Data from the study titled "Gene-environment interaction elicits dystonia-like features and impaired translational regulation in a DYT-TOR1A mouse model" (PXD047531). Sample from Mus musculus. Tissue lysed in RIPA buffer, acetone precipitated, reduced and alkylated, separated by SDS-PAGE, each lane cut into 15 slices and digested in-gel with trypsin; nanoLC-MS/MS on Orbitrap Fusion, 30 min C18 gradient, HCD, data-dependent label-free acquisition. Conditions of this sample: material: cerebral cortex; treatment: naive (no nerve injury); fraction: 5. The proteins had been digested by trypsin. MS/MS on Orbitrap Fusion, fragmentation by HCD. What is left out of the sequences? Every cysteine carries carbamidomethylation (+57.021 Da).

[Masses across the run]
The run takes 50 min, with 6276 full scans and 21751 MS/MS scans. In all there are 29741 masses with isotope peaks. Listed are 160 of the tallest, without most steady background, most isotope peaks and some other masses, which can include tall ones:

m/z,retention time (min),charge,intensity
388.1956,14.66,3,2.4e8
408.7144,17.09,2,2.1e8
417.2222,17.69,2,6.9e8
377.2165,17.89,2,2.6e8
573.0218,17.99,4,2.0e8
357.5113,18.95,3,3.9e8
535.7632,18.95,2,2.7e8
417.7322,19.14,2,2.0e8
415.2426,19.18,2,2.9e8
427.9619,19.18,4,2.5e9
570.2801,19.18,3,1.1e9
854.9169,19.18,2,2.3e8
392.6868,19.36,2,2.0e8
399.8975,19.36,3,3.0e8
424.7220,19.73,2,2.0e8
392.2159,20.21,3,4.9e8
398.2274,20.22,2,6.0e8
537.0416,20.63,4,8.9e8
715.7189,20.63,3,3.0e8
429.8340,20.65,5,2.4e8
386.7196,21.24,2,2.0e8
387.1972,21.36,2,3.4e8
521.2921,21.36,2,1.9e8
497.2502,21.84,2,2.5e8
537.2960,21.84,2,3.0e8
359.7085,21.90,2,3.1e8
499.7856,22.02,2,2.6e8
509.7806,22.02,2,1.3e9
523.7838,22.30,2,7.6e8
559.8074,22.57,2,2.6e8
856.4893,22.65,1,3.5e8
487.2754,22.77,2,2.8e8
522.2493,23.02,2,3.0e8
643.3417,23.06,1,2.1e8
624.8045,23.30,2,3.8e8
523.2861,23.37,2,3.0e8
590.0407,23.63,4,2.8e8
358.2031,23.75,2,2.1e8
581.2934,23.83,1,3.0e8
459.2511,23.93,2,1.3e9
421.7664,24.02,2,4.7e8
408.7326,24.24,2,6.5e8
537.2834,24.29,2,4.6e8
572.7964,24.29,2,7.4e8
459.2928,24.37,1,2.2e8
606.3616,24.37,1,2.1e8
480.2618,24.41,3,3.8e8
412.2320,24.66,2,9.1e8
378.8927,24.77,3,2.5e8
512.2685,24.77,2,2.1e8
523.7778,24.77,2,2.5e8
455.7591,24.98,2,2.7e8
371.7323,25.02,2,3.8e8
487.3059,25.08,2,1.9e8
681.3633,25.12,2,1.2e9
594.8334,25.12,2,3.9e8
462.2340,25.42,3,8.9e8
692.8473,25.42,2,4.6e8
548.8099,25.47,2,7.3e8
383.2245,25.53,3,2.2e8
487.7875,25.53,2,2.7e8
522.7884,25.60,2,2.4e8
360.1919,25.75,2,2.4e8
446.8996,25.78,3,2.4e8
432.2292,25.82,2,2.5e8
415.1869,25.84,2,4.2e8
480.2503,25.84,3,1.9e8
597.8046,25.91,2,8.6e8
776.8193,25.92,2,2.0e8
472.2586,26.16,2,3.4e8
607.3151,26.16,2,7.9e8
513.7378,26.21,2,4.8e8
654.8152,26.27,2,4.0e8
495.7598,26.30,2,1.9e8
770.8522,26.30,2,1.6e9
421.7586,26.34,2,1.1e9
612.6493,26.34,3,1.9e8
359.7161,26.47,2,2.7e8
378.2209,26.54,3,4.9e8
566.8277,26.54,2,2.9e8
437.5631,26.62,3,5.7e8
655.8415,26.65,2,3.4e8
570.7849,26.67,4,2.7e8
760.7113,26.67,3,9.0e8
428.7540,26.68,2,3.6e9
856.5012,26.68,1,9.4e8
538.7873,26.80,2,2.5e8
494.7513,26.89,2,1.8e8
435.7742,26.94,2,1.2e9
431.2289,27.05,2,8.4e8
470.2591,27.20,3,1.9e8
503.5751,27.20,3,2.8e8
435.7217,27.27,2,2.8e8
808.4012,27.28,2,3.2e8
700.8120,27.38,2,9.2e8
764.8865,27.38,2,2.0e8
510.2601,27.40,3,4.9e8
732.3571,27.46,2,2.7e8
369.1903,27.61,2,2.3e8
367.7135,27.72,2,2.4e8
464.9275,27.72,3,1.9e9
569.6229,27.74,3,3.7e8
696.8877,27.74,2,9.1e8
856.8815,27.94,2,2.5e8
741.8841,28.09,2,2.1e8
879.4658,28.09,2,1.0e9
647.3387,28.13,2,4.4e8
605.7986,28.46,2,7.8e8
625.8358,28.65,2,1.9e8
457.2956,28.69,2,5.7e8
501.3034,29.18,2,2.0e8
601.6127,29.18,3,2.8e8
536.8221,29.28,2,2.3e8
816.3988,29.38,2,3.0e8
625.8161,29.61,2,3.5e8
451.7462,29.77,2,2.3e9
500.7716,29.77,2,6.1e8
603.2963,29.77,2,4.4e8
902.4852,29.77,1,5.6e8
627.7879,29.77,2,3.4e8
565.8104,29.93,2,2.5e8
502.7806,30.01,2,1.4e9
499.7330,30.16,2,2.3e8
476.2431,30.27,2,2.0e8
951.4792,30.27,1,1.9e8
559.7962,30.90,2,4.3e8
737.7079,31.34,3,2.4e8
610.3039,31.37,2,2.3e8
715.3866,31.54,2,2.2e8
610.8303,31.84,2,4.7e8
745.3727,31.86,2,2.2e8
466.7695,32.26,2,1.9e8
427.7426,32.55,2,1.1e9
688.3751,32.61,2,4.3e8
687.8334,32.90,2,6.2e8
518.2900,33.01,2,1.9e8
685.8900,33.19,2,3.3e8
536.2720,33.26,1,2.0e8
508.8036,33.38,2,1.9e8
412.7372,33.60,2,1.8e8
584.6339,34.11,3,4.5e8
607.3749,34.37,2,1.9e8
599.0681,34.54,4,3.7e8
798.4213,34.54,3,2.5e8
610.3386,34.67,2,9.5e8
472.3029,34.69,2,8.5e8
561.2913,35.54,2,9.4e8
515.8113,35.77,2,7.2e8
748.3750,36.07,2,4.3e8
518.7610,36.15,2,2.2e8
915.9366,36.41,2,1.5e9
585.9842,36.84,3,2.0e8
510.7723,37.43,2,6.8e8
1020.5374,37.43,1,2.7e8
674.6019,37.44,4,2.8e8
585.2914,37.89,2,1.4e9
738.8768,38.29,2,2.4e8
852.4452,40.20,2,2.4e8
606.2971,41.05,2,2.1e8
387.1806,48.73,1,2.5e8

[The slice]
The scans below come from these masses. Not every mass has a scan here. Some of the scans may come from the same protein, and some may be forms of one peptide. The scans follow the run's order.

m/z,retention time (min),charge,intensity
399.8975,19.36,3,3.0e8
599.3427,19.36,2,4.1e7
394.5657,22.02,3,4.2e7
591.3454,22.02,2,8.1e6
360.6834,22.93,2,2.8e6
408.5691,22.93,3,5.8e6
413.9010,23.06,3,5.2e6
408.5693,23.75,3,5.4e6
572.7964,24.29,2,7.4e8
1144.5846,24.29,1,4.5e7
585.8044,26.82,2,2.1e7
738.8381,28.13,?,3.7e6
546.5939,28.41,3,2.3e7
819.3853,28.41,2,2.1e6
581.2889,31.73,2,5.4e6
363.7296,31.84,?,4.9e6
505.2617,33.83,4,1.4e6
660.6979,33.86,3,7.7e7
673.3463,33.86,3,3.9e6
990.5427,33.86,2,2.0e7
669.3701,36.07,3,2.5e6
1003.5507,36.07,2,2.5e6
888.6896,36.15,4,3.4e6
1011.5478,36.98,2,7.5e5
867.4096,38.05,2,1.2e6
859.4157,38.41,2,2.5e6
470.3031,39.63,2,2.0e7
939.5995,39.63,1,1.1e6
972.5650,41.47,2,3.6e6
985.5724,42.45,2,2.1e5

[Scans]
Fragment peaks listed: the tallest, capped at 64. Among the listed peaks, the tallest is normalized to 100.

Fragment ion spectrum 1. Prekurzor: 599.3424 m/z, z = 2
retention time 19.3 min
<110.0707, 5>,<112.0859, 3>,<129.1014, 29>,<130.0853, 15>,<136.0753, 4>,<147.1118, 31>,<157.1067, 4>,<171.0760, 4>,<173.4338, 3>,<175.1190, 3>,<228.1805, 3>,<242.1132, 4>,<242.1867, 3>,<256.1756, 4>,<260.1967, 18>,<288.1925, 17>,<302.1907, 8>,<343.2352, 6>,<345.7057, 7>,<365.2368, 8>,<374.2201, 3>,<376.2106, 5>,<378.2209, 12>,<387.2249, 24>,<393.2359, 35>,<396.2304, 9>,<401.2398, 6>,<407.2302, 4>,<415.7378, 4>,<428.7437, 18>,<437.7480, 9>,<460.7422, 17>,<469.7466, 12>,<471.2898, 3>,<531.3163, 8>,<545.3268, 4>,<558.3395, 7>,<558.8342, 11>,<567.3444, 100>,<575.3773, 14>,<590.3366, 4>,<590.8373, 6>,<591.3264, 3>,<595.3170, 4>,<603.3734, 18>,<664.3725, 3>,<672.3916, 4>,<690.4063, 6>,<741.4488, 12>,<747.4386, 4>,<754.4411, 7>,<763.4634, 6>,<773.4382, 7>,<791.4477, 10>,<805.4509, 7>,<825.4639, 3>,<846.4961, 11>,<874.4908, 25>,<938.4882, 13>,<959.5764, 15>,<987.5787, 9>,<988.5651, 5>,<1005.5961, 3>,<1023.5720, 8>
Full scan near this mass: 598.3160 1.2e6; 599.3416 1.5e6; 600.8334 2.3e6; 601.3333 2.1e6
Sequence: RVHPISTM[+15.9949]IK
Assignment confidence: 99%
Protein: L-lactate dehydrogenase A chain (Ldha, P06151)
Identified fragments: 147.1118 y1, 260.1967 y2, 407.2302 y3, 595.3170 y5, 805.4509 y7, 256.1756 b2, 393.2359 b3, 603.3734 b5, 302.1907 b5^2, 690.4063 b6, 345.7057 b6^2, 791.4477 b7, 396.2304 b7^2, 938.4882 b8, 469.7466 b8^2, 129.1014 y1-18, 130.0853 y1-17, 242.1867 y2-18, 343.2352 y3-64, 531.3163 y5-64, 741.4488 y7-64, 1023.5720 y9-18, 376.2106 b3-17, 672.3916 b6-18, 773.4382 b7-18, 387.2249 b7-18^2, 874.4908 b8-64, 460.7422 b8-18^2, 987.5787 b9-64, 228.1805 a2, 365.2368 a3, 575.3773 a5, 567.3444 precursor-64^2, 590.3366 precursor-18^2, 590.8373 precursor-17^2, 110.0707 immonium H, 112.0859 immonium R-17

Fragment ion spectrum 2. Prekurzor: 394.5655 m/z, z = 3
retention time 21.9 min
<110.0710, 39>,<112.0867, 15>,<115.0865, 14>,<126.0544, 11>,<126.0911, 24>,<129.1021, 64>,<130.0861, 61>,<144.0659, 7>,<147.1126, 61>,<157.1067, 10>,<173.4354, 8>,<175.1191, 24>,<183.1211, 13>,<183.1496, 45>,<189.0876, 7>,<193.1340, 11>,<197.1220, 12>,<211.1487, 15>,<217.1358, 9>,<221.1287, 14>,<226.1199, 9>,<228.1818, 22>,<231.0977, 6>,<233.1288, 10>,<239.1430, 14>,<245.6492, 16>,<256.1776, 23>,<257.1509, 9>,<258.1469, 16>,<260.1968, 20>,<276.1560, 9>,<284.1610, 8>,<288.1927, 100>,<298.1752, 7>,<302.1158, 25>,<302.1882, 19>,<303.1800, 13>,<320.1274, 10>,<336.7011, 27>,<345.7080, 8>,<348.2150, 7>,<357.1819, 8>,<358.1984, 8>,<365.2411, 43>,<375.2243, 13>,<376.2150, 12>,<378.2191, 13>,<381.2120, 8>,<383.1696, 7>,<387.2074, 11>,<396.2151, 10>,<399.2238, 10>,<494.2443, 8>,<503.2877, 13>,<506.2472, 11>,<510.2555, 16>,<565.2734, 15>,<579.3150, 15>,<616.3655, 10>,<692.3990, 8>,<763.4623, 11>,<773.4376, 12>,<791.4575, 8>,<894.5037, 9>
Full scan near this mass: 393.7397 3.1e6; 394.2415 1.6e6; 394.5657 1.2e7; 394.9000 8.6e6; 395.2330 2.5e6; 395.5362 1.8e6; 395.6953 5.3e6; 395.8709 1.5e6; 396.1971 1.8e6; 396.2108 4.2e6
Against scan 1, the neutral mass is about 16.00 Da lighter. The peaks in common include scan 1's b2, b5^2, b6^2, b7, y1 and y2. Moved by the same mass: scan 1's y5 to 579.3150.
Sequence: RVHPISTMIK
Assignment confidence: 99%
Protein: L-lactate dehydrogenase A chain (Ldha, P06151)
Identified fragments: 147.1126 y1, 260.1968 y2, 579.3150 y5, 692.3990 y6, 256.1776 b2, 197.1220 b3^2, 245.6492 b4^2, 302.1882 b5^2, 345.7080 b6^2, 791.4575 b7, 129.1021 y1-18, 130.0861 y1-17, 375.2243 b3-18, 376.2150 b3-17, 336.7011 b6-18^2, 773.4376 b7-18, 228.1818 a2, 365.2411 a3, 763.4623 a7, 298.1752 internal PIS, 302.1158 internal STM-18, 320.1274 internal STM, 399.2238 internal PIST, 110.0710 immonium H, 112.0867 immonium R-17

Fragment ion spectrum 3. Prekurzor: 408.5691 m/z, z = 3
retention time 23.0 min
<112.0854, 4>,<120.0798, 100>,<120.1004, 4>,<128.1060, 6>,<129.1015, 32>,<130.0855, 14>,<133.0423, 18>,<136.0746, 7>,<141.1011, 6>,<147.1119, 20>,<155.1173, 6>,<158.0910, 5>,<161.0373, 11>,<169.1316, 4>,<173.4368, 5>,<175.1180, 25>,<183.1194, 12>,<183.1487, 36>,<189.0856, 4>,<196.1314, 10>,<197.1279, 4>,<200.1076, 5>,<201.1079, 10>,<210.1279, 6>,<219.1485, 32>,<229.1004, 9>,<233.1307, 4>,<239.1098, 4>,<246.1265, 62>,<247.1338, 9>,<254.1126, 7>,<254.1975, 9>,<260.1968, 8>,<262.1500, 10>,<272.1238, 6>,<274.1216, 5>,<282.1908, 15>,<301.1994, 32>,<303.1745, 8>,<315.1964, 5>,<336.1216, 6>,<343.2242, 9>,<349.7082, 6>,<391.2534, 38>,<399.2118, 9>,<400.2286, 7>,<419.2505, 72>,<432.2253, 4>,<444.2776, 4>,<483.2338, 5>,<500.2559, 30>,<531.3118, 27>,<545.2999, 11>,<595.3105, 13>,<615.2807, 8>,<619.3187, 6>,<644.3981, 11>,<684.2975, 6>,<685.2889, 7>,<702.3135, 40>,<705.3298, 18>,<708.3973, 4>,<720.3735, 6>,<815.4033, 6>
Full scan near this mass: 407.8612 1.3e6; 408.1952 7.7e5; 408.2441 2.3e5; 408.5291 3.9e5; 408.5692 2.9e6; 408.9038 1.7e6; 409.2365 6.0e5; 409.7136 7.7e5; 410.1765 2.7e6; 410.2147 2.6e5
Compared with scan 1, the neutral mass is about 26.02 Da heavier. Recurring here: that scan's y1, y2 and y5. Moved by the same mass, divided by the ion's charge: that scan's b2 to 282.1908, b3 to 419.2505, b5^2 to 315.1964.
Sequence: [+26.0157]-RVHPISTM[+15.9949]IK
Assignment confidence: 80%
Competing matches: other (prob. 20%)
Protein: L-lactate dehydrogenase A chain (Ldha, P06151), if the peptide is right
Identified fragments: 147.1119 y1, 260.1968 y2, 595.3105 y5, 708.3973 y6, 282.1908 b2, 419.2505 b3, 210.1279 b3^2, 315.1964 b5^2, 129.1015 y1-18, 130.0855 y1-17, 444.2776 y4-64, 246.1265 y4-17^2, 531.3118 y5-64, 644.3981 y6-64, 349.7082 b6-18^2, 400.2286 b7-18^2, 254.1975 a2, 391.2534 a3, 336.1216 internal STM[+15.9949], 112.0854 immonium R-17

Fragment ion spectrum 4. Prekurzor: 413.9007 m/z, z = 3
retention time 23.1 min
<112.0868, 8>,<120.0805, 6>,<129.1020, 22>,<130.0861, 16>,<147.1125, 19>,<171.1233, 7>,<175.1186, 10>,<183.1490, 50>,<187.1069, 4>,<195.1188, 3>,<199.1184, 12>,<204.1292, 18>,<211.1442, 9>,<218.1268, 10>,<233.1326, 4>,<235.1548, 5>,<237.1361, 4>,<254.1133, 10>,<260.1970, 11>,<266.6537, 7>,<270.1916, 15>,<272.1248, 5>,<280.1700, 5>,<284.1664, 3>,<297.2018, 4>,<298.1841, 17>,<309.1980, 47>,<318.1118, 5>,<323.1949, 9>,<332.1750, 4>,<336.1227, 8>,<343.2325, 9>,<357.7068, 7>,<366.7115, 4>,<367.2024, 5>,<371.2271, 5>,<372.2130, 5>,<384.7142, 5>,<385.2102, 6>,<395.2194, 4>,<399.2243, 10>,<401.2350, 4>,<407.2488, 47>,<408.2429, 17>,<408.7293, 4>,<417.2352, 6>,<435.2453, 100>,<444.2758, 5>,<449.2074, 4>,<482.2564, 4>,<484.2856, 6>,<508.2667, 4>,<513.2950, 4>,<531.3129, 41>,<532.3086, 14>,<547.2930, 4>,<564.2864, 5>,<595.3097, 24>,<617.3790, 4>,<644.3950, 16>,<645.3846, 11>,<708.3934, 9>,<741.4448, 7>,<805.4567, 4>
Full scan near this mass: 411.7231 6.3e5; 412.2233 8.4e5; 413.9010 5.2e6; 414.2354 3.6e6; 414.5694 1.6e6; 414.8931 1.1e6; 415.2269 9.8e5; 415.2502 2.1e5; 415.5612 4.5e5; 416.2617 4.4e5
Against scan 1, the neutral mass is about 42.01 Da heavier. Shared peaks include that scan's y1, y2, y5 and y7. Moved by the same mass, divided by the ion's charge: scan 1's b2 to 298.1841, b3 to 435.2453, b5 to 645.3846, b5^2 to 323.1949, b6^2 to 366.7115.
Sequence: [+42.0106]-RVHPISTM[+15.9949]IK
Assignment confidence: 85%
Competing matches: other (prob. 15%)
Protein: L-lactate dehydrogenase A chain (Ldha, P06151)
Identified fragments: 147.1125 y1, 260.1970 y2, 595.3097 y5, 708.3934 y6, 805.4567 y7, 199.1184 b1, 298.1841 b2, 435.2453 b3, 218.1268 b3^2, 266.6537 b4^2, 645.3846 b5, 323.1949 b5^2, 366.7115 b6^2, 417.2352 b7^2, 547.2930 b9^2, 129.1020 y1-18, 130.0861 y1-17, 343.2325 y3-64, 531.3129 y5-64, 644.3950 y6-64, 741.4448 y7-64, 357.7068 b6-18^2, 408.7293 b7-17^2, 171.1233 a1, 270.1916 a2, 407.2488 a3, 183.1490 internal PI-28, 211.1442 internal PI, 237.1361 internal VH, 318.1118 internal STM[+15.9949]-18, 336.1227 internal STM[+15.9949], 399.2243 internal PIST, 449.2074 internal ISTM[+15.9949], 112.0868 immonium R-17

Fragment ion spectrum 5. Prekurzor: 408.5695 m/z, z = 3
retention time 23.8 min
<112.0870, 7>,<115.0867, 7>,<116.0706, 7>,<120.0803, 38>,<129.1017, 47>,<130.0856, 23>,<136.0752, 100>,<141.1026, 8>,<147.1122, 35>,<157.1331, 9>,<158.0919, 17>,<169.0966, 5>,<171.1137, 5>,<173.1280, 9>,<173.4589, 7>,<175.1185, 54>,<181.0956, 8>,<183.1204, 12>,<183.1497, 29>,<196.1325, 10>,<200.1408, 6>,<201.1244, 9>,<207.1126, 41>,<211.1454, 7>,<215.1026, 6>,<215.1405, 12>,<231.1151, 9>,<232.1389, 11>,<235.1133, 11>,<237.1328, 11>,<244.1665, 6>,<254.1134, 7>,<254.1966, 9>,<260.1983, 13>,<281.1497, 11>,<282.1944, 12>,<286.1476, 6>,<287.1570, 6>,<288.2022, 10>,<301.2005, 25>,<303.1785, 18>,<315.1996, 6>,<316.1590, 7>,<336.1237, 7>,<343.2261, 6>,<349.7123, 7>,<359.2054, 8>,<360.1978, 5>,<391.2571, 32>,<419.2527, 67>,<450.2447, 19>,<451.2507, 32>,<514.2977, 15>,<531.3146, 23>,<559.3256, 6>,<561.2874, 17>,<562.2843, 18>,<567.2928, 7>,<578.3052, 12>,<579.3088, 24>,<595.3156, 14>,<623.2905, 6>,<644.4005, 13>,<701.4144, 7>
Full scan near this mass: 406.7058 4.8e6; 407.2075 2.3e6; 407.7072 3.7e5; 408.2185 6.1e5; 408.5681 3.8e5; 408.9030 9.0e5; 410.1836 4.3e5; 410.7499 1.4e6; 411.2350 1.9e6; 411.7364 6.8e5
Compared with scan 1, this peptide measures about 26.02 Da heavier. The peaks in common include that scan's y1, y2 and y5. Shifted by that mass, divided by the ion's charge: scan 1's b2 to 282.1944, b3 to 419.2527, b5^2 to 315.1996.
Sequence: [+26.0157]-RVHPISTM[+15.9949]IK
Assignment confidence: 80%
Competing matches: other (prob. 20%)
Protein: L-lactate dehydrogenase A chain (Ldha, P06151), if the peptide is right
Identified fragments: 147.1122 y1, 260.1983 y2, 595.3156 y5, 282.1944 b2, 419.2527 b3, 315.1996 b5^2, 129.1017 y1-18, 130.0856 y1-17, 531.3146 y5-64, 644.4005 y6-64, 201.1244 b3-18^2, 349.7123 b6-18^2, 254.1966 a2, 391.2571 a3, 336.1237 internal STM[+15.9949], 112.0870 immonium R-17

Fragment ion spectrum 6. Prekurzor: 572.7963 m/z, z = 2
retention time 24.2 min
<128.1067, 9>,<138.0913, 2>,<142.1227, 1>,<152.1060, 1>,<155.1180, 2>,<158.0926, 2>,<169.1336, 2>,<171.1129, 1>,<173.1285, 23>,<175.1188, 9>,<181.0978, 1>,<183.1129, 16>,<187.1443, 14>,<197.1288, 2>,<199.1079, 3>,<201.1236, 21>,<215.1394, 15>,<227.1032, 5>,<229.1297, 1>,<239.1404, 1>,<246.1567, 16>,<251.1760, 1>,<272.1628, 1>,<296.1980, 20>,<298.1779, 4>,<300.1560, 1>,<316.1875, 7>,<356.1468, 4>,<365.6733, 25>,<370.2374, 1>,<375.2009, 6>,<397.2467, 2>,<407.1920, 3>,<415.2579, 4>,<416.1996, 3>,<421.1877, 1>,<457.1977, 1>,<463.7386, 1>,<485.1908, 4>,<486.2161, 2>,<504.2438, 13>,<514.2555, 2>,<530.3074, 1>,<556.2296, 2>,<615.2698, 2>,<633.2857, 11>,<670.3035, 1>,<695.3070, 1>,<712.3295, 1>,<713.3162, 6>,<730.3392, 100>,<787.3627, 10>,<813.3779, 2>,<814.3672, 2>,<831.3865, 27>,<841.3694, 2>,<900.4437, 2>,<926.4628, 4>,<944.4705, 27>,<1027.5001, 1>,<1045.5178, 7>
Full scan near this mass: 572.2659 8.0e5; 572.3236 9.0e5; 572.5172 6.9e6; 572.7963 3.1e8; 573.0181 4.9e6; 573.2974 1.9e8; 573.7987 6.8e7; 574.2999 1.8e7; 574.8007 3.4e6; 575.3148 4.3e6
Sequence: VTLTPEEEAR
Assignment confidence: 99%
Protein: L-lactate dehydrogenase A chain (Ldha, P06151)
Identified fragments: 175.1188 y1, 246.1567 y2, 375.2009 y3, 504.2438 y4, 633.2857 y5, 730.3392 y6, 365.6733 y6^2, 831.3865 y7, 416.1996 y7^2, 944.4705 y8, 1045.5178 y9, 201.1236 b2, 415.2579 b4, 158.0926 y1-17, 229.1297 y2-17, 615.2698 y5-18, 712.3295 y6-18, 713.3162 y6-17, 813.3779 y7-18, 814.3672 y7-17, 407.1920 y7-18^2, 926.4628 y8-18, 463.7386 y8-18^2, 1027.5001 y9-18, 514.2555 y9-18^2, 183.1129 b2-18, 296.1980 b3-18, 397.2467 b4-18, 173.1285 a2, 171.1129 internal TP-28, 181.0978 internal TP-18, 187.1443 internal TL-28, 197.1288 internal TL-18, 199.1079 internal TP, 215.1394 internal TL, 227.1032 internal PE, 298.1779 internal TLT-18, 316.1875 internal TLT, 356.1468 internal PEE, 457.1977 internal TPEE, 485.1908 internal PEEE, 556.2296 internal PEEEA

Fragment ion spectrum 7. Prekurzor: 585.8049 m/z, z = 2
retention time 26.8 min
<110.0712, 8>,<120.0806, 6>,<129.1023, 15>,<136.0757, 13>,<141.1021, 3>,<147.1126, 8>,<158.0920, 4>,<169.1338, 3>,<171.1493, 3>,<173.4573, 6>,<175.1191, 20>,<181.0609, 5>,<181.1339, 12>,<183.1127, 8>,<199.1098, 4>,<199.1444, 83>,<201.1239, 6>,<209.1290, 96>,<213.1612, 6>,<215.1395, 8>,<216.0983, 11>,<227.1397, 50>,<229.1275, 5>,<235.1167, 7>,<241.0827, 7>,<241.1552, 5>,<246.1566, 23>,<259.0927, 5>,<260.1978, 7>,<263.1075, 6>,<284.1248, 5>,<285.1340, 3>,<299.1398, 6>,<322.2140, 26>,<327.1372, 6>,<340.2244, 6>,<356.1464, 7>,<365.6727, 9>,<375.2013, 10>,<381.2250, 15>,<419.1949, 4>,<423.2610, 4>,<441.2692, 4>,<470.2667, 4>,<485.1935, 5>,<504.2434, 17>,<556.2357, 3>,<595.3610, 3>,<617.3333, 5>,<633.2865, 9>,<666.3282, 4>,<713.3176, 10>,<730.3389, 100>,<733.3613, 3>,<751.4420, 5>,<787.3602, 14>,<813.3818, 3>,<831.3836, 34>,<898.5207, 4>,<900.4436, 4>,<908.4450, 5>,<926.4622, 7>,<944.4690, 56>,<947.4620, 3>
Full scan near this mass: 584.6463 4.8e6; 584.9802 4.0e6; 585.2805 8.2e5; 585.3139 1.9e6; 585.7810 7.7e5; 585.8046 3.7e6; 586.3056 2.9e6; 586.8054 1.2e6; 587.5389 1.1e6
Relative to scan 6, the neutral mass is about 26.02 Da heavier. Shared peaks include scan 6's y2, y3, y4, y5, y6, y6^2, y7 and y8. Shifted by that mass: scan 6's b2 to 227.1397, b4 to 441.2692.
Sequence: [+26.0157]-VTLTPEEEAR
Assignment confidence: 80%
Competing matches: other (prob. 20%)
Protein: L-lactate dehydrogenase A chain (Ldha, P06151), if the peptide is right
Identified fragments: 175.1191 y1, 246.1566 y2, 375.2013 y3, 504.2434 y4, 633.2865 y5, 730.3389 y6, 365.6727 y6^2, 831.3836 y7, 944.4690 y8, 227.1397 b2, 340.2244 b3, 441.2692 b4, 158.0920 y1-17, 229.1275 y2-17, 713.3176 y6-17, 813.3818 y7-18, 926.4622 y8-18, 209.1290 b2-18, 322.2140 b3-18, 423.2610 b4-18, 199.1444 a2, 199.1098 internal TP, 215.1395 internal TL, 241.0827 internal EE-18, 259.0927 internal EE, 356.1464 internal PEE

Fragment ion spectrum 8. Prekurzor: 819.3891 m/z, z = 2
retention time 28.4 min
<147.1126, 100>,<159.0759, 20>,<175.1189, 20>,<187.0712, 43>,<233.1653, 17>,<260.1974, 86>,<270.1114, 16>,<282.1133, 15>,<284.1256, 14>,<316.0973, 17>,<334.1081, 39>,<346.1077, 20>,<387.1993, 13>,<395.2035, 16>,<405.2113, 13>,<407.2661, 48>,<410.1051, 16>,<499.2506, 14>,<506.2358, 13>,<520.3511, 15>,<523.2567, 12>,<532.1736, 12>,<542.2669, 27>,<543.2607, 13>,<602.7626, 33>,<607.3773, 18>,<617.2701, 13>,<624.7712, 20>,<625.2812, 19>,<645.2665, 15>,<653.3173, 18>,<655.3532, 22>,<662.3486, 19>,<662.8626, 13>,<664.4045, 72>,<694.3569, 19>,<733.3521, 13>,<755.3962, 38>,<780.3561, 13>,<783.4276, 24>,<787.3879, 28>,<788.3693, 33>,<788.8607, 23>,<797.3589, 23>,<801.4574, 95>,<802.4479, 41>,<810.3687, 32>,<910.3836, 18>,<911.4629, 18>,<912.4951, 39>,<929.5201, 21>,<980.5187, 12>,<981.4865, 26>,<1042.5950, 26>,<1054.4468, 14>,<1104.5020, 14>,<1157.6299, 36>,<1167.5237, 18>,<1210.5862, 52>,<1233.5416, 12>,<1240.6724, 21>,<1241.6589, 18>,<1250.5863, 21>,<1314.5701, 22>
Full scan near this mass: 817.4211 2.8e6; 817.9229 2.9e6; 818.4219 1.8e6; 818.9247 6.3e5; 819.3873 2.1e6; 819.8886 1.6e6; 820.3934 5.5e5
Sequence: GEM[+15.9949]M[+15.9949]DLQHGSLFLK
Assignment confidence: 99%
Protein: L-lactate dehydrogenase A chain (Ldha, P06151)
Identified fragments: 147.1126 y1, 260.1974 y2, 407.2661 y3, 520.3511 y4, 607.3773 y5, 664.4045 y6, 801.4574 y7, 929.5201 y8, 1042.5950 y9, 1157.6299 y10, 187.0712 b2, 334.1081 b3, 912.4951 y8-17, 1240.6724 y11-64, 316.0973 b3-18, 532.1736 b5-64, 1314.5701 b12-64, 159.0759 a2, 787.3879 precursor-64^2, 810.3687 precursor-18^2, 395.2035 internal HGSL, 405.2113 internal GSLF, 410.1051 internal M[+15.9949]M[+15.9949]D

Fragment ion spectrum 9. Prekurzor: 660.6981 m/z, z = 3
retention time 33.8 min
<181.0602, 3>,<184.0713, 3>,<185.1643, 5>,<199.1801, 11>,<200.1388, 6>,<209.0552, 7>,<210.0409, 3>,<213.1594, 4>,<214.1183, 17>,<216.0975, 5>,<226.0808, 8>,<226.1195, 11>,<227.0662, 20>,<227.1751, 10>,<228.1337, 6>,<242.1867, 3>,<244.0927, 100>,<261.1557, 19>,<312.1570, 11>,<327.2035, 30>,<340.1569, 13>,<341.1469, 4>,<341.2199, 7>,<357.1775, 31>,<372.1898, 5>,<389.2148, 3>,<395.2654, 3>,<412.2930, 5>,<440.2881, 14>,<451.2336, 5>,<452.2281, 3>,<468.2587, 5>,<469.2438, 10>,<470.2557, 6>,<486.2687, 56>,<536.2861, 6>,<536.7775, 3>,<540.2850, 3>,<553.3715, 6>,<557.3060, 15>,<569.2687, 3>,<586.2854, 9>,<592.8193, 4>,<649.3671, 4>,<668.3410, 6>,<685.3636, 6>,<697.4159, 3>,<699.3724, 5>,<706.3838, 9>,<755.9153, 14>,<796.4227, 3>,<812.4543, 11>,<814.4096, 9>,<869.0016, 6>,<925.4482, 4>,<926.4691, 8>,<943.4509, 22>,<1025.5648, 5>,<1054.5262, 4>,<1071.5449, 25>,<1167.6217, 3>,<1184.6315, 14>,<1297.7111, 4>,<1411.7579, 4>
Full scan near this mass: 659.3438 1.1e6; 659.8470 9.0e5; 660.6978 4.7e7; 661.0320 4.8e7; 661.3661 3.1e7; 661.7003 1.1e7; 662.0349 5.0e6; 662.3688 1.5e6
Sequence: DQLIVNLLKEEQAPQNK
Assignment confidence: 99%
Protein: L-lactate dehydrogenase A chain (Ldha, P06151)
Identified fragments: 261.1557 y2, 389.2148 y3, 486.2687 y4, 557.3060 y5, 685.3636 y6, 814.4096 y7, 943.4509 y8, 1071.5449 y9, 1184.6315 y10, 592.8193 y10^2, 1297.7111 y11, 649.3671 y11^2, 1411.7579 y12, 706.3838 y12^2, 755.9153 y13^2, 812.4543 y14^2, 869.0016 y15^2, 244.0927 b2, 357.1775 b3, 470.2557 b4, 372.1898 y3-17, 468.2587 y4-18, 469.2438 y4-17, 540.2850 y5-17, 668.3410 y6-17, 925.4482 y8-18, 1054.5262 y9-17, 226.0808 b2-18, 227.0662 b2-17, 216.0975 a2, 185.1643 internal IV-28, 199.1801 internal LI-28, 200.1388 internal NL-28, 213.1594 internal IV, 214.1183 internal VN, 226.1195 internal PQ, 227.1751 internal LI, 228.1337 internal NL, 242.1867 internal LK, 327.2035 internal IVN, 341.2199 internal NLL, 440.2881 internal LIVN

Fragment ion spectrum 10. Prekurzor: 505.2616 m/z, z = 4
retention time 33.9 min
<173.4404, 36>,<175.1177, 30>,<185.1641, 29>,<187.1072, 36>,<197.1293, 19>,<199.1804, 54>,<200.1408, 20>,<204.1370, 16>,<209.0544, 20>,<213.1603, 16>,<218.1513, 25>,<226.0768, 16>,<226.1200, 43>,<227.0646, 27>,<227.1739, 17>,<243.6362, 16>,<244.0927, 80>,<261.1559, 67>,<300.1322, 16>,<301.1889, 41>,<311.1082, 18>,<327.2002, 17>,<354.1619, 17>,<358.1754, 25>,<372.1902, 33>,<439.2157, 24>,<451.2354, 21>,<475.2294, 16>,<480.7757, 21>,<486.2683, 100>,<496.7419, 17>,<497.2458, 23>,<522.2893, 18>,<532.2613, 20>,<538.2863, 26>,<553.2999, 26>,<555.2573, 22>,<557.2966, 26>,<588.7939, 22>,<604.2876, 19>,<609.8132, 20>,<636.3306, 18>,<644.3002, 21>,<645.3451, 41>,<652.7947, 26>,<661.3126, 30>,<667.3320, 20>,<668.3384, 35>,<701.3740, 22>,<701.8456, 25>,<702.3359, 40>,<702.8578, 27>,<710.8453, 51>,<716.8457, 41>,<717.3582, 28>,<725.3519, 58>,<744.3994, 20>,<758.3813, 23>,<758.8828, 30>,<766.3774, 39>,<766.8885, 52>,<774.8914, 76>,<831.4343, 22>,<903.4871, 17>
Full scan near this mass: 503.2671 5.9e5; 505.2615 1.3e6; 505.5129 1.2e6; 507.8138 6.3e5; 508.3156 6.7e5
Compared with scan 9, this peptide measures about 37.94 Da heavier. Shared peaks include scan 9's b2, y2, y4 and y5. Shifted by that mass, divided by the ion's charge: scan 9's y11^2 to 668.3384, y12^2 to 725.3519, y13^2 to 774.8914, y14^2 to 831.4343.
Sequence: DQLIVNLLKEEQAPQNK plus a calcium ion in place of two protons (+37.947 Da), site not determined
Assignment confidence: 90%
Protein: L-lactate dehydrogenase A chain (Ldha, P06151)
Identified fragments: 261.1559 y2, 486.2683 y4, 243.6362 y4^2, 557.2966 y5, 555.2573 y9^2, 668.3384 y11^2, 725.3519 y12^2, 774.8914 y13^2, 831.4343 y14^2, 244.0927 b2, 667.3320 b11^2, 766.8885 b13^2, 372.1902 y3-17, 716.8457 y12-17^2, 766.3774 y13-17^2, 227.0646 b2-17, 758.3813 b13-17^2, 758.8828 b13-17^2+i

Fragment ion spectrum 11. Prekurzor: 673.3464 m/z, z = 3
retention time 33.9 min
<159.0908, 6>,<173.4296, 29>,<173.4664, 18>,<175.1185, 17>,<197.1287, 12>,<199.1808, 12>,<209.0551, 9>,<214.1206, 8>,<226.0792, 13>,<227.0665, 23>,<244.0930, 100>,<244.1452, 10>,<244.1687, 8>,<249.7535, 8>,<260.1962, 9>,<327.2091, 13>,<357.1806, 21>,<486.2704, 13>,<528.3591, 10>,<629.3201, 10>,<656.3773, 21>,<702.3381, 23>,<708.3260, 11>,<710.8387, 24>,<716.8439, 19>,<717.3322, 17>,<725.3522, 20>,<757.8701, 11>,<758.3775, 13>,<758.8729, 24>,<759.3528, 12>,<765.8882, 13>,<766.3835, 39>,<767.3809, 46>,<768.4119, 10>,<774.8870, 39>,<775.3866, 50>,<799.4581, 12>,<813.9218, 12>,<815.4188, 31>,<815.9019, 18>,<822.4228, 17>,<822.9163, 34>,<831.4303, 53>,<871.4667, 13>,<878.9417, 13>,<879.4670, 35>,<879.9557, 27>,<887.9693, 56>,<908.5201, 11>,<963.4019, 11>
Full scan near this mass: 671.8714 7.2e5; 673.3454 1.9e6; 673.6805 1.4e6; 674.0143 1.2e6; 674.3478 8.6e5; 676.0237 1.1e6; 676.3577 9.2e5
Sequence: DQLIVNLLKEEQAPQNK plus a calcium ion in place of two protons (+37.947 Da), site not determined
Assignment confidence: 40%
Competing matches: other (prob. 60%)
Protein: L-lactate dehydrogenase A chain (Ldha, P06151), if the peptide is right
Identified fragments: 486.2704 y4, 725.3522 y12^2, 774.8870 y13^2, 831.4303 y14^2, 887.9693 y15^2, 244.0930 b2, 357.1806 b3, 815.4188 b14^2, 963.4019 y8-18, 716.8439 y12-17^2, 765.8882 y13-18^2, 766.3835 y13-17^2, 822.4228 y14-18^2, 822.9163 y14-17^2, 879.4670 y15-17^2, 226.0792 b2-18, 227.0665 b2-17, 757.8701 b13-18^2, 758.3775 b13-17^2, 214.1206 internal VN, 758.8729 b13-17^2+i, 775.3866 y13^2+i

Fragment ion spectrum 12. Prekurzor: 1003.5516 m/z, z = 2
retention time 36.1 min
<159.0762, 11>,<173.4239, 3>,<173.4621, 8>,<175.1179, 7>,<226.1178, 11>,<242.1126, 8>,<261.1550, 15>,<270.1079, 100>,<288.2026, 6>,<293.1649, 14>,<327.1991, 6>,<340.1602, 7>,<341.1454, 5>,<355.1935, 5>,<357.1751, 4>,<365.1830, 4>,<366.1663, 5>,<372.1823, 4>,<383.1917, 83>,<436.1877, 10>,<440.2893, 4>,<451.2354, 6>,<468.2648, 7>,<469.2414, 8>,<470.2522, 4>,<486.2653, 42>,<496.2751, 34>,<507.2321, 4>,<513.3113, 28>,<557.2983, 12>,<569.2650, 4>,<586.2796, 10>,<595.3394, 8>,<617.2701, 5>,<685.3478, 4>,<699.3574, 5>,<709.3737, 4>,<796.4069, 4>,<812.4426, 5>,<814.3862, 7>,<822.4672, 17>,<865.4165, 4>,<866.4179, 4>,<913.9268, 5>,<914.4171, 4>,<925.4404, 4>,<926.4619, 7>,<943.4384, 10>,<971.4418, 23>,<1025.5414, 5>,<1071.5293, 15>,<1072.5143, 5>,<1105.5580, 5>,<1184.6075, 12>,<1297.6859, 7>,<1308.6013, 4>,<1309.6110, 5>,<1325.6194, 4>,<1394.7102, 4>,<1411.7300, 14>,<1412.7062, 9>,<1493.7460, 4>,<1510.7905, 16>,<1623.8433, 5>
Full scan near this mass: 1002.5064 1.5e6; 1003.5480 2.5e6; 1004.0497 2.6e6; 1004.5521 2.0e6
Against scan 9, the neutral mass is about 26.02 Da heavier. The peaks in common include that scan's y5, y6, y8, y9, y10, y11, y12 and y14^2. Moved by the same mass: that scan's b2 to 270.1079, b3 to 383.1917, b4 to 496.2751.
Sequence: [+26.0157]-DQLIVNLLKEEQAPQNK
Assignment confidence: 90%
Protein: L-lactate dehydrogenase A chain (Ldha, P06151)
Identified fragments: 261.1550 y2, 486.2653 y4, 557.2983 y5, 685.3478 y6, 814.3862 y7, 943.4384 y8, 1071.5293 y9, 1184.6075 y10, 1297.6859 y11, 1411.7300 y12, 1510.7905 y13, 812.4426 y14^2, 270.1079 b2, 383.1917 b3, 496.2751 b4, 595.3394 b5, 709.3737 b6, 822.4672 b7, 372.1823 y3-17, 469.2414 y4-17, 796.4069 y7-18, 925.4404 y8-18, 1394.7102 y12-17, 365.1830 b3-18, 366.1663 b3-17, 242.1126 a2, 355.1935 a3, 226.1178 internal PQ, 327.1991 internal IVN, 340.1602 internal PQN

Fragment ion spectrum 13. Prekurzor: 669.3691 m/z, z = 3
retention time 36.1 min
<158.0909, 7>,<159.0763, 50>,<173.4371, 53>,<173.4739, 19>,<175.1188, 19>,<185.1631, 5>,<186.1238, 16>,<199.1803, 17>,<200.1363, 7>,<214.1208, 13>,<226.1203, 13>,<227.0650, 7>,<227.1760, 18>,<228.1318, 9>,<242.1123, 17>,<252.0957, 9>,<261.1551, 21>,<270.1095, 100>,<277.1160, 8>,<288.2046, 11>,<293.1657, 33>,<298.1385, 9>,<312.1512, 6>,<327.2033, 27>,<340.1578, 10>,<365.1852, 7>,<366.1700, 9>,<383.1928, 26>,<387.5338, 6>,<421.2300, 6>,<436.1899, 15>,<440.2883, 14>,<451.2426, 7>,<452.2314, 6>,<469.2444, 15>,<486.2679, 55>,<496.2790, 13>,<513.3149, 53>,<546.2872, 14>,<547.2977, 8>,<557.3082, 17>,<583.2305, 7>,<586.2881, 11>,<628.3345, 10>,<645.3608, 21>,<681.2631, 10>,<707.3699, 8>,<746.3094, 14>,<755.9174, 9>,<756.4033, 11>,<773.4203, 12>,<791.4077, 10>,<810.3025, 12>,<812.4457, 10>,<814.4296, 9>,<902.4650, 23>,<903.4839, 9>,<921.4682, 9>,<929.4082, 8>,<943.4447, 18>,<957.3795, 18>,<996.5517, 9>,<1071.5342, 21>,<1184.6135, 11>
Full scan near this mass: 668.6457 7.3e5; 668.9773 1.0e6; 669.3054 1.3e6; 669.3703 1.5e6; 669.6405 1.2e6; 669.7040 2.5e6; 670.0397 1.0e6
Same neutral mass as scan 12, at another charge and at about the same time. Shared peaks include that scan's b4, y2, y4, y5, y8, y9, y10 and y14^2.
Sequence: [+26.0157]-DQLIVNLLKEEQAPQNK
Assignment confidence: 80%
Competing matches: other (prob. 20%)
Protein: L-lactate dehydrogenase A chain (Ldha, P06151), if the peptide is right
Identified fragments: 261.1551 y2, 486.2679 y4, 557.3082 y5, 943.4447 y8, 1071.5342 y9, 1184.6135 y10, 755.9174 y13^2, 812.4457 y14^2, 270.1095 b2, 383.1928 b3, 496.2790 b4, 469.2444 y4-17, 252.0957 b2-18, 365.1852 b3-18, 366.1700 b3-17, 242.1123 a2, 327.2033 internal IVN, 440.2883 internal LIVN

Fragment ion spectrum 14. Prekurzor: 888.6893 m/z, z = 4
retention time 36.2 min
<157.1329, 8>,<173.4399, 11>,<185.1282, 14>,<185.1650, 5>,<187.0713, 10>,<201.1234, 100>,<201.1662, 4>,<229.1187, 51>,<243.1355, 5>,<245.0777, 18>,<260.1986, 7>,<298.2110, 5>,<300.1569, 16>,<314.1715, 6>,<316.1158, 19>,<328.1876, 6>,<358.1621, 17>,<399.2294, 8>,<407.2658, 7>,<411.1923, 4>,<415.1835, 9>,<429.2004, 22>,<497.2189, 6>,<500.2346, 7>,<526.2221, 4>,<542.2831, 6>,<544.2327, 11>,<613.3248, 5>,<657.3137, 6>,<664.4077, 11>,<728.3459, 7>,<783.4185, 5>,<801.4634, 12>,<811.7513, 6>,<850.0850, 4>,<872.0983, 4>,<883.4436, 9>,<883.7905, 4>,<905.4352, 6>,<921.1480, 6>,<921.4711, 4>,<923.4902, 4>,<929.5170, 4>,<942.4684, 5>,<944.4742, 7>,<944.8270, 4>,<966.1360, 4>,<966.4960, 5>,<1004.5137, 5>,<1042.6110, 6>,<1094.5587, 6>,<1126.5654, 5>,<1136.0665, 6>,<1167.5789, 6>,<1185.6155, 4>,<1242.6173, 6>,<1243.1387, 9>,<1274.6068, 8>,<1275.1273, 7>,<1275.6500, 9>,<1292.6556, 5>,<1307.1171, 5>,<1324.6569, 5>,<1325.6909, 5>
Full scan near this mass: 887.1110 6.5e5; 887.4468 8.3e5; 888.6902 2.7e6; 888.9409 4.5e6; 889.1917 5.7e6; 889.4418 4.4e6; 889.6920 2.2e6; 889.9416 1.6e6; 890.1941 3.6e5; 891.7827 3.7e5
Sequence: DLADELALVDVM[+15.9949]EDKLKGEMM[+31.9898]DLQHGSLFLK
Assignment confidence: 15%
Competing matches: DLADELALVDVM[+15.9949]EDKLKGEM[+31.9898]MDLQHGSLFLK (prob. 15%); other (prob. 70%)
Same sequence; the site is what is uncertain.
Protein: L-lactate dehydrogenase A chain (Ldha, P06151), if the peptide is right
Identified fragments, assuming the first: 260.1986 y2, 407.2658 y3, 664.4077 y6, 801.4634 y7, 929.5170 y8, 1042.6110 y9, 883.4436 y15^2, 229.1187 b2, 300.1569 b3, 415.1835 b4, 544.2327 b5, 657.3137 b6, 728.3459 b7, 526.2221 b5-18, 201.1234 a2, 157.1329 internal LA-28, 185.1282 internal LA, 187.0713 internal AD, 243.1355 internal EL, 245.0777 internal DE, 314.1715 internal ELA, 316.1158 internal ADE, 328.1876 internal LVD, 358.1621 internal DEL, 429.2004 internal LADE

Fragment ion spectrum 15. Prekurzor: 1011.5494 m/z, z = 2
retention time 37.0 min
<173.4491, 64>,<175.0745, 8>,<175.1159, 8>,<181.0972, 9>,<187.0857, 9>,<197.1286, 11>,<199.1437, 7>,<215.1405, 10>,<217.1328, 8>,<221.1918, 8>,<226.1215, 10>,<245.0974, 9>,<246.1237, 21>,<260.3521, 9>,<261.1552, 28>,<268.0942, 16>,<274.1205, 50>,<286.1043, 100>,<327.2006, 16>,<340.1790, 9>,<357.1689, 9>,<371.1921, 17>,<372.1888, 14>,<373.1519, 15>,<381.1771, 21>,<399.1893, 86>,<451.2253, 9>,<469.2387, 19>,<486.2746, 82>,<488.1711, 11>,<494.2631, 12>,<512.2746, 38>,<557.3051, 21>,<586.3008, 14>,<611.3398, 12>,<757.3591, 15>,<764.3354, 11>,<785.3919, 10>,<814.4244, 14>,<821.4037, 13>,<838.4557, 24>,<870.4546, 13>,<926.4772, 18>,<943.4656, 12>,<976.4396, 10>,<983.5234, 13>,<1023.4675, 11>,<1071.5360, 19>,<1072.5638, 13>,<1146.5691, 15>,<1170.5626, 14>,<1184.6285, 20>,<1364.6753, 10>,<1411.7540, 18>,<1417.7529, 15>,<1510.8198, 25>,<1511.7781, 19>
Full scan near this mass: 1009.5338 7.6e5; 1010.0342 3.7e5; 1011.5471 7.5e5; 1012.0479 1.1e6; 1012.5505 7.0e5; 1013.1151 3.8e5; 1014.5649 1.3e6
Relative to scan 9, the neutral mass is about 42.01 Da heavier. The peaks in common include that scan's y2, y4, y5, y8, y9, y10 and y12. Shifted by that mass: scan 9's b2 to 286.1043, b3 to 399.1893, b4 to 512.2746.
Sequence: [+42.0106]-DQLIVNLLKEEQAPQNK
Assignment confidence: 85%
Competing matches: other (prob. 15%)
Protein: L-lactate dehydrogenase A chain (Ldha, P06151)
Identified fragments: 261.1552 y2, 486.2746 y4, 557.3051 y5, 943.4656 y8, 1071.5360 y9, 1184.6285 y10, 1411.7540 y12, 1510.8198 y13, 286.1043 b2, 399.1893 b3, 512.2746 b4, 611.3398 b5, 838.4557 b7, 372.1888 y3-17, 469.2387 y4-17, 268.0942 b2-18, 381.1771 b3-18, 494.2631 b4-18, 371.1921 a3, 327.2006 internal IVN

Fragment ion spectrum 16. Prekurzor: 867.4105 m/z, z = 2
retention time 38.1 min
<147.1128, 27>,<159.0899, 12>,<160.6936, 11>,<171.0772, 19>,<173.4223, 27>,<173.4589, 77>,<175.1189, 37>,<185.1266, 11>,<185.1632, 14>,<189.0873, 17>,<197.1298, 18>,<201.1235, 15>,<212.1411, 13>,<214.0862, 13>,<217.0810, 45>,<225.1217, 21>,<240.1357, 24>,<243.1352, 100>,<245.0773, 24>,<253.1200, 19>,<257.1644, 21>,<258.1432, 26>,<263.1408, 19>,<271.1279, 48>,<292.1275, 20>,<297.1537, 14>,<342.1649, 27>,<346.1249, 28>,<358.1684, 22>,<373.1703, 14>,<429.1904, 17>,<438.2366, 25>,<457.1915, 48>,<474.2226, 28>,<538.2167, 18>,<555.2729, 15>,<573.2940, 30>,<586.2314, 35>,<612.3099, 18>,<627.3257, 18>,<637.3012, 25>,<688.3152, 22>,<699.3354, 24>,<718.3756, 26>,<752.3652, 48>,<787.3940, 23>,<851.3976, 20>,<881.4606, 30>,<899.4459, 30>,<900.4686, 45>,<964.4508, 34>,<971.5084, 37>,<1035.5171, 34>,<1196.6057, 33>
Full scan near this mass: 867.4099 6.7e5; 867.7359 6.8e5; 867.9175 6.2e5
Sequence: [+42.0106]-DLADELALVDVM[+15.9949]EDK
Assignment confidence: 90%
Protein: L-lactate dehydrogenase A chain (Ldha, P06151)
Identified fragments: 147.1128 y1, 538.2167 y4, 964.4508 y8, 1035.5171 y9, 271.1279 b2, 342.1649 b3, 457.1915 b4, 586.2314 b5, 1196.6057 b11, 373.1703 y3-18, 900.4686 y8-64, 474.2226 y8-17^2, 971.5084 y9-64, 688.3152 y12-17^2, 253.1200 b2-18, 243.1352 a2

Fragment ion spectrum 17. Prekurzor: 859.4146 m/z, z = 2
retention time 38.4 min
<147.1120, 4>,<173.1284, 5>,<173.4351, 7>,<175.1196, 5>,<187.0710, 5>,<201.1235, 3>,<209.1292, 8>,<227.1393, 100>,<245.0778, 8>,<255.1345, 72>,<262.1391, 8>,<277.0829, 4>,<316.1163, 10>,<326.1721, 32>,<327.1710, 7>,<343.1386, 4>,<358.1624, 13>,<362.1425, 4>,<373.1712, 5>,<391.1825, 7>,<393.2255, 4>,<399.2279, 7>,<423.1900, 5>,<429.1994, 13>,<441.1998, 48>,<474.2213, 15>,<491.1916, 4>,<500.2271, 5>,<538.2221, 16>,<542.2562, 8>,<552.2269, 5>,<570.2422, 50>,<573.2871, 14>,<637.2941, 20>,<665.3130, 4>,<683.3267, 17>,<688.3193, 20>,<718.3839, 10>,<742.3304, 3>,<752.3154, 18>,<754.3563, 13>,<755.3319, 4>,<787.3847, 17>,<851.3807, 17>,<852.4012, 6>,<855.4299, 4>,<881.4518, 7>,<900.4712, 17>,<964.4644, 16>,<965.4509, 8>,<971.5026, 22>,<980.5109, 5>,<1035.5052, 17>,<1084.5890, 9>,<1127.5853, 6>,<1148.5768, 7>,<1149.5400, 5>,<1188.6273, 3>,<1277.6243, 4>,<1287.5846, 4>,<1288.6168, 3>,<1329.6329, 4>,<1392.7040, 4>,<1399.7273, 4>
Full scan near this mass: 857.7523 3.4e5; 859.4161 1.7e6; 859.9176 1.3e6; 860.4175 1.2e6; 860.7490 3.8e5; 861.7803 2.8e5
Relative to scan 16, this peptide measures about 15.99 Da lighter. Shared peaks include scan 16's y1, y4, y8 and y9. Shifted by that mass: scan 16's b2 to 255.1345, b3 to 326.1721, b4 to 441.1998, b5 to 570.2422.
Sequence: [+26.0157]-DLADELALVDVM[+15.9949]EDK
Assignment confidence: 90%
Protein: L-lactate dehydrogenase A chain (Ldha, P06151)
Identified fragments: 147.1120 y1, 262.1391 y2, 391.1825 y3, 538.2221 y4, 637.2941 y5, 752.3154 y6, 851.3807 y7, 964.4644 y8, 1035.5052 y9, 1148.5768 y10, 1277.6243 y11, 255.1345 b2, 326.1721 b3, 441.1998 b4, 570.2422 b5, 683.3267 b6, 754.3563 b7, 373.1712 y3-18, 573.2871 y5-64, 787.3847 y7-64, 900.4712 y8-64, 474.2213 y8-17^2, 971.5026 y9-64, 1084.5890 y10-64, 688.3193 y12-17^2, 423.1900 b4-18, 552.2269 b5-18, 665.3130 b6-18, 227.1393 a2, 187.0710 internal AD, 245.0778 internal DE, 316.1163 internal ADE, 358.1624 internal DEL, 399.2279 internal ALVD, 429.1994 internal LADE

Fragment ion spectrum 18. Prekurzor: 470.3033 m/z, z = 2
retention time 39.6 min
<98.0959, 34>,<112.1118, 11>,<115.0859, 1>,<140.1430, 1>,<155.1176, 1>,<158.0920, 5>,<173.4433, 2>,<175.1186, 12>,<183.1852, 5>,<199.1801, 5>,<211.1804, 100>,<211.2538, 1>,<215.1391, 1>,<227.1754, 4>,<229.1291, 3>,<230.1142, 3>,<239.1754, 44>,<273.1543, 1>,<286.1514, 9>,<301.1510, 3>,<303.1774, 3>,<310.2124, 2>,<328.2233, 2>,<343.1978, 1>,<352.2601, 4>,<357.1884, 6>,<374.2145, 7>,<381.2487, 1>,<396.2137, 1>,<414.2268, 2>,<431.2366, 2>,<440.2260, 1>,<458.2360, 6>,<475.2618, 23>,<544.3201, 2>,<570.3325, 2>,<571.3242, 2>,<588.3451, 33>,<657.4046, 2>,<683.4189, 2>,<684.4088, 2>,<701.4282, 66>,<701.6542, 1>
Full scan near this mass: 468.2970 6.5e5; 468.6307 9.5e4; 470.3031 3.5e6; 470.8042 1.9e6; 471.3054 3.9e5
Sequence: [+26.0157]-LVIITAGAR
Assignment confidence: 85%
Competing matches: other (prob. 15%)
Protein: L-lactate dehydrogenase A chain (Ldha, P06151) (or a close relative)
Identified fragments: 175.1186 y1, 303.1774 y3, 374.2145 y4, 475.2618 y5, 588.3451 y6, 701.4282 y7, 239.1754 b2, 352.2601 b3, 158.0920 y1-17, 229.1291 y2-17, 286.1514 y3-17, 357.1884 y4-17, 458.2360 y5-17, 570.3325 y6-18, 571.3242 y6-17, 683.4189 y7-18, 684.4088 y7-17, 112.1118 a1, 211.1804 a2, 199.1801 internal II-28, 215.1391 internal IT, 227.1754 internal II, 230.1142 internal TAG, 301.1510 internal TAGA, 310.2124 internal IIT-18, 328.2233 internal IIT, 343.1978 internal ITAG

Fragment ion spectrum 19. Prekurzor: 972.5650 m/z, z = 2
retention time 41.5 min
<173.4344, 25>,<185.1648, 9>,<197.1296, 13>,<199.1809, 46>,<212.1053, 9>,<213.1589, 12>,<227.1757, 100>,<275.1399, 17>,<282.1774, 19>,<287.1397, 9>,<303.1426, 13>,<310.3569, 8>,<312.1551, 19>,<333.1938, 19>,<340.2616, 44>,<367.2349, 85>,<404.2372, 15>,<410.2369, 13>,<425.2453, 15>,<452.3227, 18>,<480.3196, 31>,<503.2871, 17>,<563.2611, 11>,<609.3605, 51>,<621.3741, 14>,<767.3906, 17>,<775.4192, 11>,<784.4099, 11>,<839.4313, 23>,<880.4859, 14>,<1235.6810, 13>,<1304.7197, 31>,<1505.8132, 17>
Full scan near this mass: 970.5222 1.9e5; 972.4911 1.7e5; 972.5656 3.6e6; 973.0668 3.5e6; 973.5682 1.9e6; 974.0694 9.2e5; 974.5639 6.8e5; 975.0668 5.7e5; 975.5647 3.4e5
Sequence: LLIVSNPVDILTYVAWK
Assignment confidence: 90%
Protein: L-lactate dehydrogenase A chain (Ldha, P06151)
Identified fragments: 333.1938 y2, 404.2372 y3, 880.4859 y7, 1304.7197 y11, 1505.8132 y13, 227.1757 b2, 340.2616 b3, 199.1809 a2, 312.1551 internal PVD

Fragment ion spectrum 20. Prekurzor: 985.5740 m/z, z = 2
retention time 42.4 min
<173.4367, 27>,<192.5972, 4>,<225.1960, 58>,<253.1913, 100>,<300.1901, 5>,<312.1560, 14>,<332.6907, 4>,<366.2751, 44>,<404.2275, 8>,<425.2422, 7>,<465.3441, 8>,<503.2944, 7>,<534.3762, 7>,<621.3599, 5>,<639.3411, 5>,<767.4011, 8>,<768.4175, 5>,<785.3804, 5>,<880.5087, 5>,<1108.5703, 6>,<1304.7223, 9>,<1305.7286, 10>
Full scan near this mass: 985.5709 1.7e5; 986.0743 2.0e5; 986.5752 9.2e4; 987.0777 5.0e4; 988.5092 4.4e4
Relative to scan 19, this peptide measures about 26.02 Da heavier. The peaks in common include that scan's y3 and y11. Moved by the same mass: scan 19's b2 to 253.1913, b3 to 366.2751.
Sequence: [+26.0157]-LLIVSNPVDILTYVAWK
Assignment confidence: 90%
Protein: L-lactate dehydrogenase A chain (Ldha, P06151)
Identified fragments: 404.2275 y3, 503.2944 y4, 767.4011 y6, 1304.7223 y11, 253.1913 b2, 366.2751 b3, 465.3441 b4, 225.1960 a2, 300.1901 internal IVS, 312.1560 internal PVD, 425.2422 internal PVDI, 1305.7286 y11+i

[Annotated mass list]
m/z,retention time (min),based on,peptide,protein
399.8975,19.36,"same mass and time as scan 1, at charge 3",RVHPISTM[+15.9949]IK,Ldha
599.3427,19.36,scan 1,RVHPISTM[+15.9949]IK,Ldha
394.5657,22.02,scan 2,RVHPISTMIK,Ldha
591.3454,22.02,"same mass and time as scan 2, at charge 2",RVHPISTMIK,Ldha
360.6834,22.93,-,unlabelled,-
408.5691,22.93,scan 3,[+26.0157]-RVHPISTM[+15.9949]IK (uncertain),"Ldha, if the peptide is right"
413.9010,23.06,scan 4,[+42.0106]-RVHPISTM[+15.9949]IK,Ldha
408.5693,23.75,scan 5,[+26.0157]-RVHPISTM[+15.9949]IK (uncertain),"Ldha, if the peptide is right"
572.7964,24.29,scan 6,VTLTPEEEAR,Ldha
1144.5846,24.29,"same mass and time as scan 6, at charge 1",VTLTPEEEAR,Ldha
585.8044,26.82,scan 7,[+26.0157]-VTLTPEEEAR (uncertain),"Ldha, if the peptide is right"
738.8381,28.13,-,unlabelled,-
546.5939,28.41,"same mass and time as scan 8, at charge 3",GEM[+15.9949]M[+15.9949]DLQHGSLFLK,Ldha
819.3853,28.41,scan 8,GEM[+15.9949]M[+15.9949]DLQHGSLFLK,Ldha
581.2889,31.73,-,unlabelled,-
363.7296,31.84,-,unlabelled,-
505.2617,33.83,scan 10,"DQLIVNLLKEEQAPQNK, carrying a calcium ion in place of two protons (+37.947 Da) at an undetermined site",Ldha
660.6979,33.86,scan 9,DQLIVNLLKEEQAPQNK,Ldha
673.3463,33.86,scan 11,"DQLIVNLLKEEQAPQNK and a calcium ion in place of two protons (+37.947 Da), position not fixed by the fragments (only a guess)","Ldha, if the peptide is right"
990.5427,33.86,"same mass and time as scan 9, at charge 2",DQLIVNLLKEEQAPQNK,Ldha
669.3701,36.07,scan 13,[+26.0157]-DQLIVNLLKEEQAPQNK (uncertain),"Ldha, if the peptide is right"
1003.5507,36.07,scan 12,[+26.0157]-DQLIVNLLKEEQAPQNK,Ldha
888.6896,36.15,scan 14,DLADELALVDVM[+15.9949]EDKLKGEMM[+31.9898]DLQHGSLFLK (only a guess),"Ldha, if the peptide is right"
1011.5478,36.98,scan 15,[+42.0106]-DQLIVNLLKEEQAPQNK,Ldha
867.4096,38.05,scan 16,[+42.0106]-DLADELALVDVM[+15.9949]EDK,Ldha
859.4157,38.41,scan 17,[+26.0157]-DLADELALVDVM[+15.9949]EDK,Ldha
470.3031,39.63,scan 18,[+26.0157]-LVIITAGAR,Ldha (or a close relative)
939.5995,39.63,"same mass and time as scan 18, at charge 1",[+26.0157]-LVIITAGAR,Ldha (or a close relative)
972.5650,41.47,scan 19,LLIVSNPVDILTYVAWK,Ldha
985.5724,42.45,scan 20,[+26.0157]-LLIVSNPVDILTYVAWK,Ldha

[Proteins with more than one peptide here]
- Scans 1, 2, 4, 6, 8, 9, 10, 12, 15, 16, 17, 18, 19 and 20: 7 peptides of L-lactate dehydrogenase A chain (Ldha, P06151). These scans cover residues 6-22, 43-57, 60-73, 91-99, 133-149, 269-278 and 306-315 of its 332 residues. 1 of the peptides could also come from a close relative. Scans 3, 5, 7, 11, 13 and 14 may belong here too.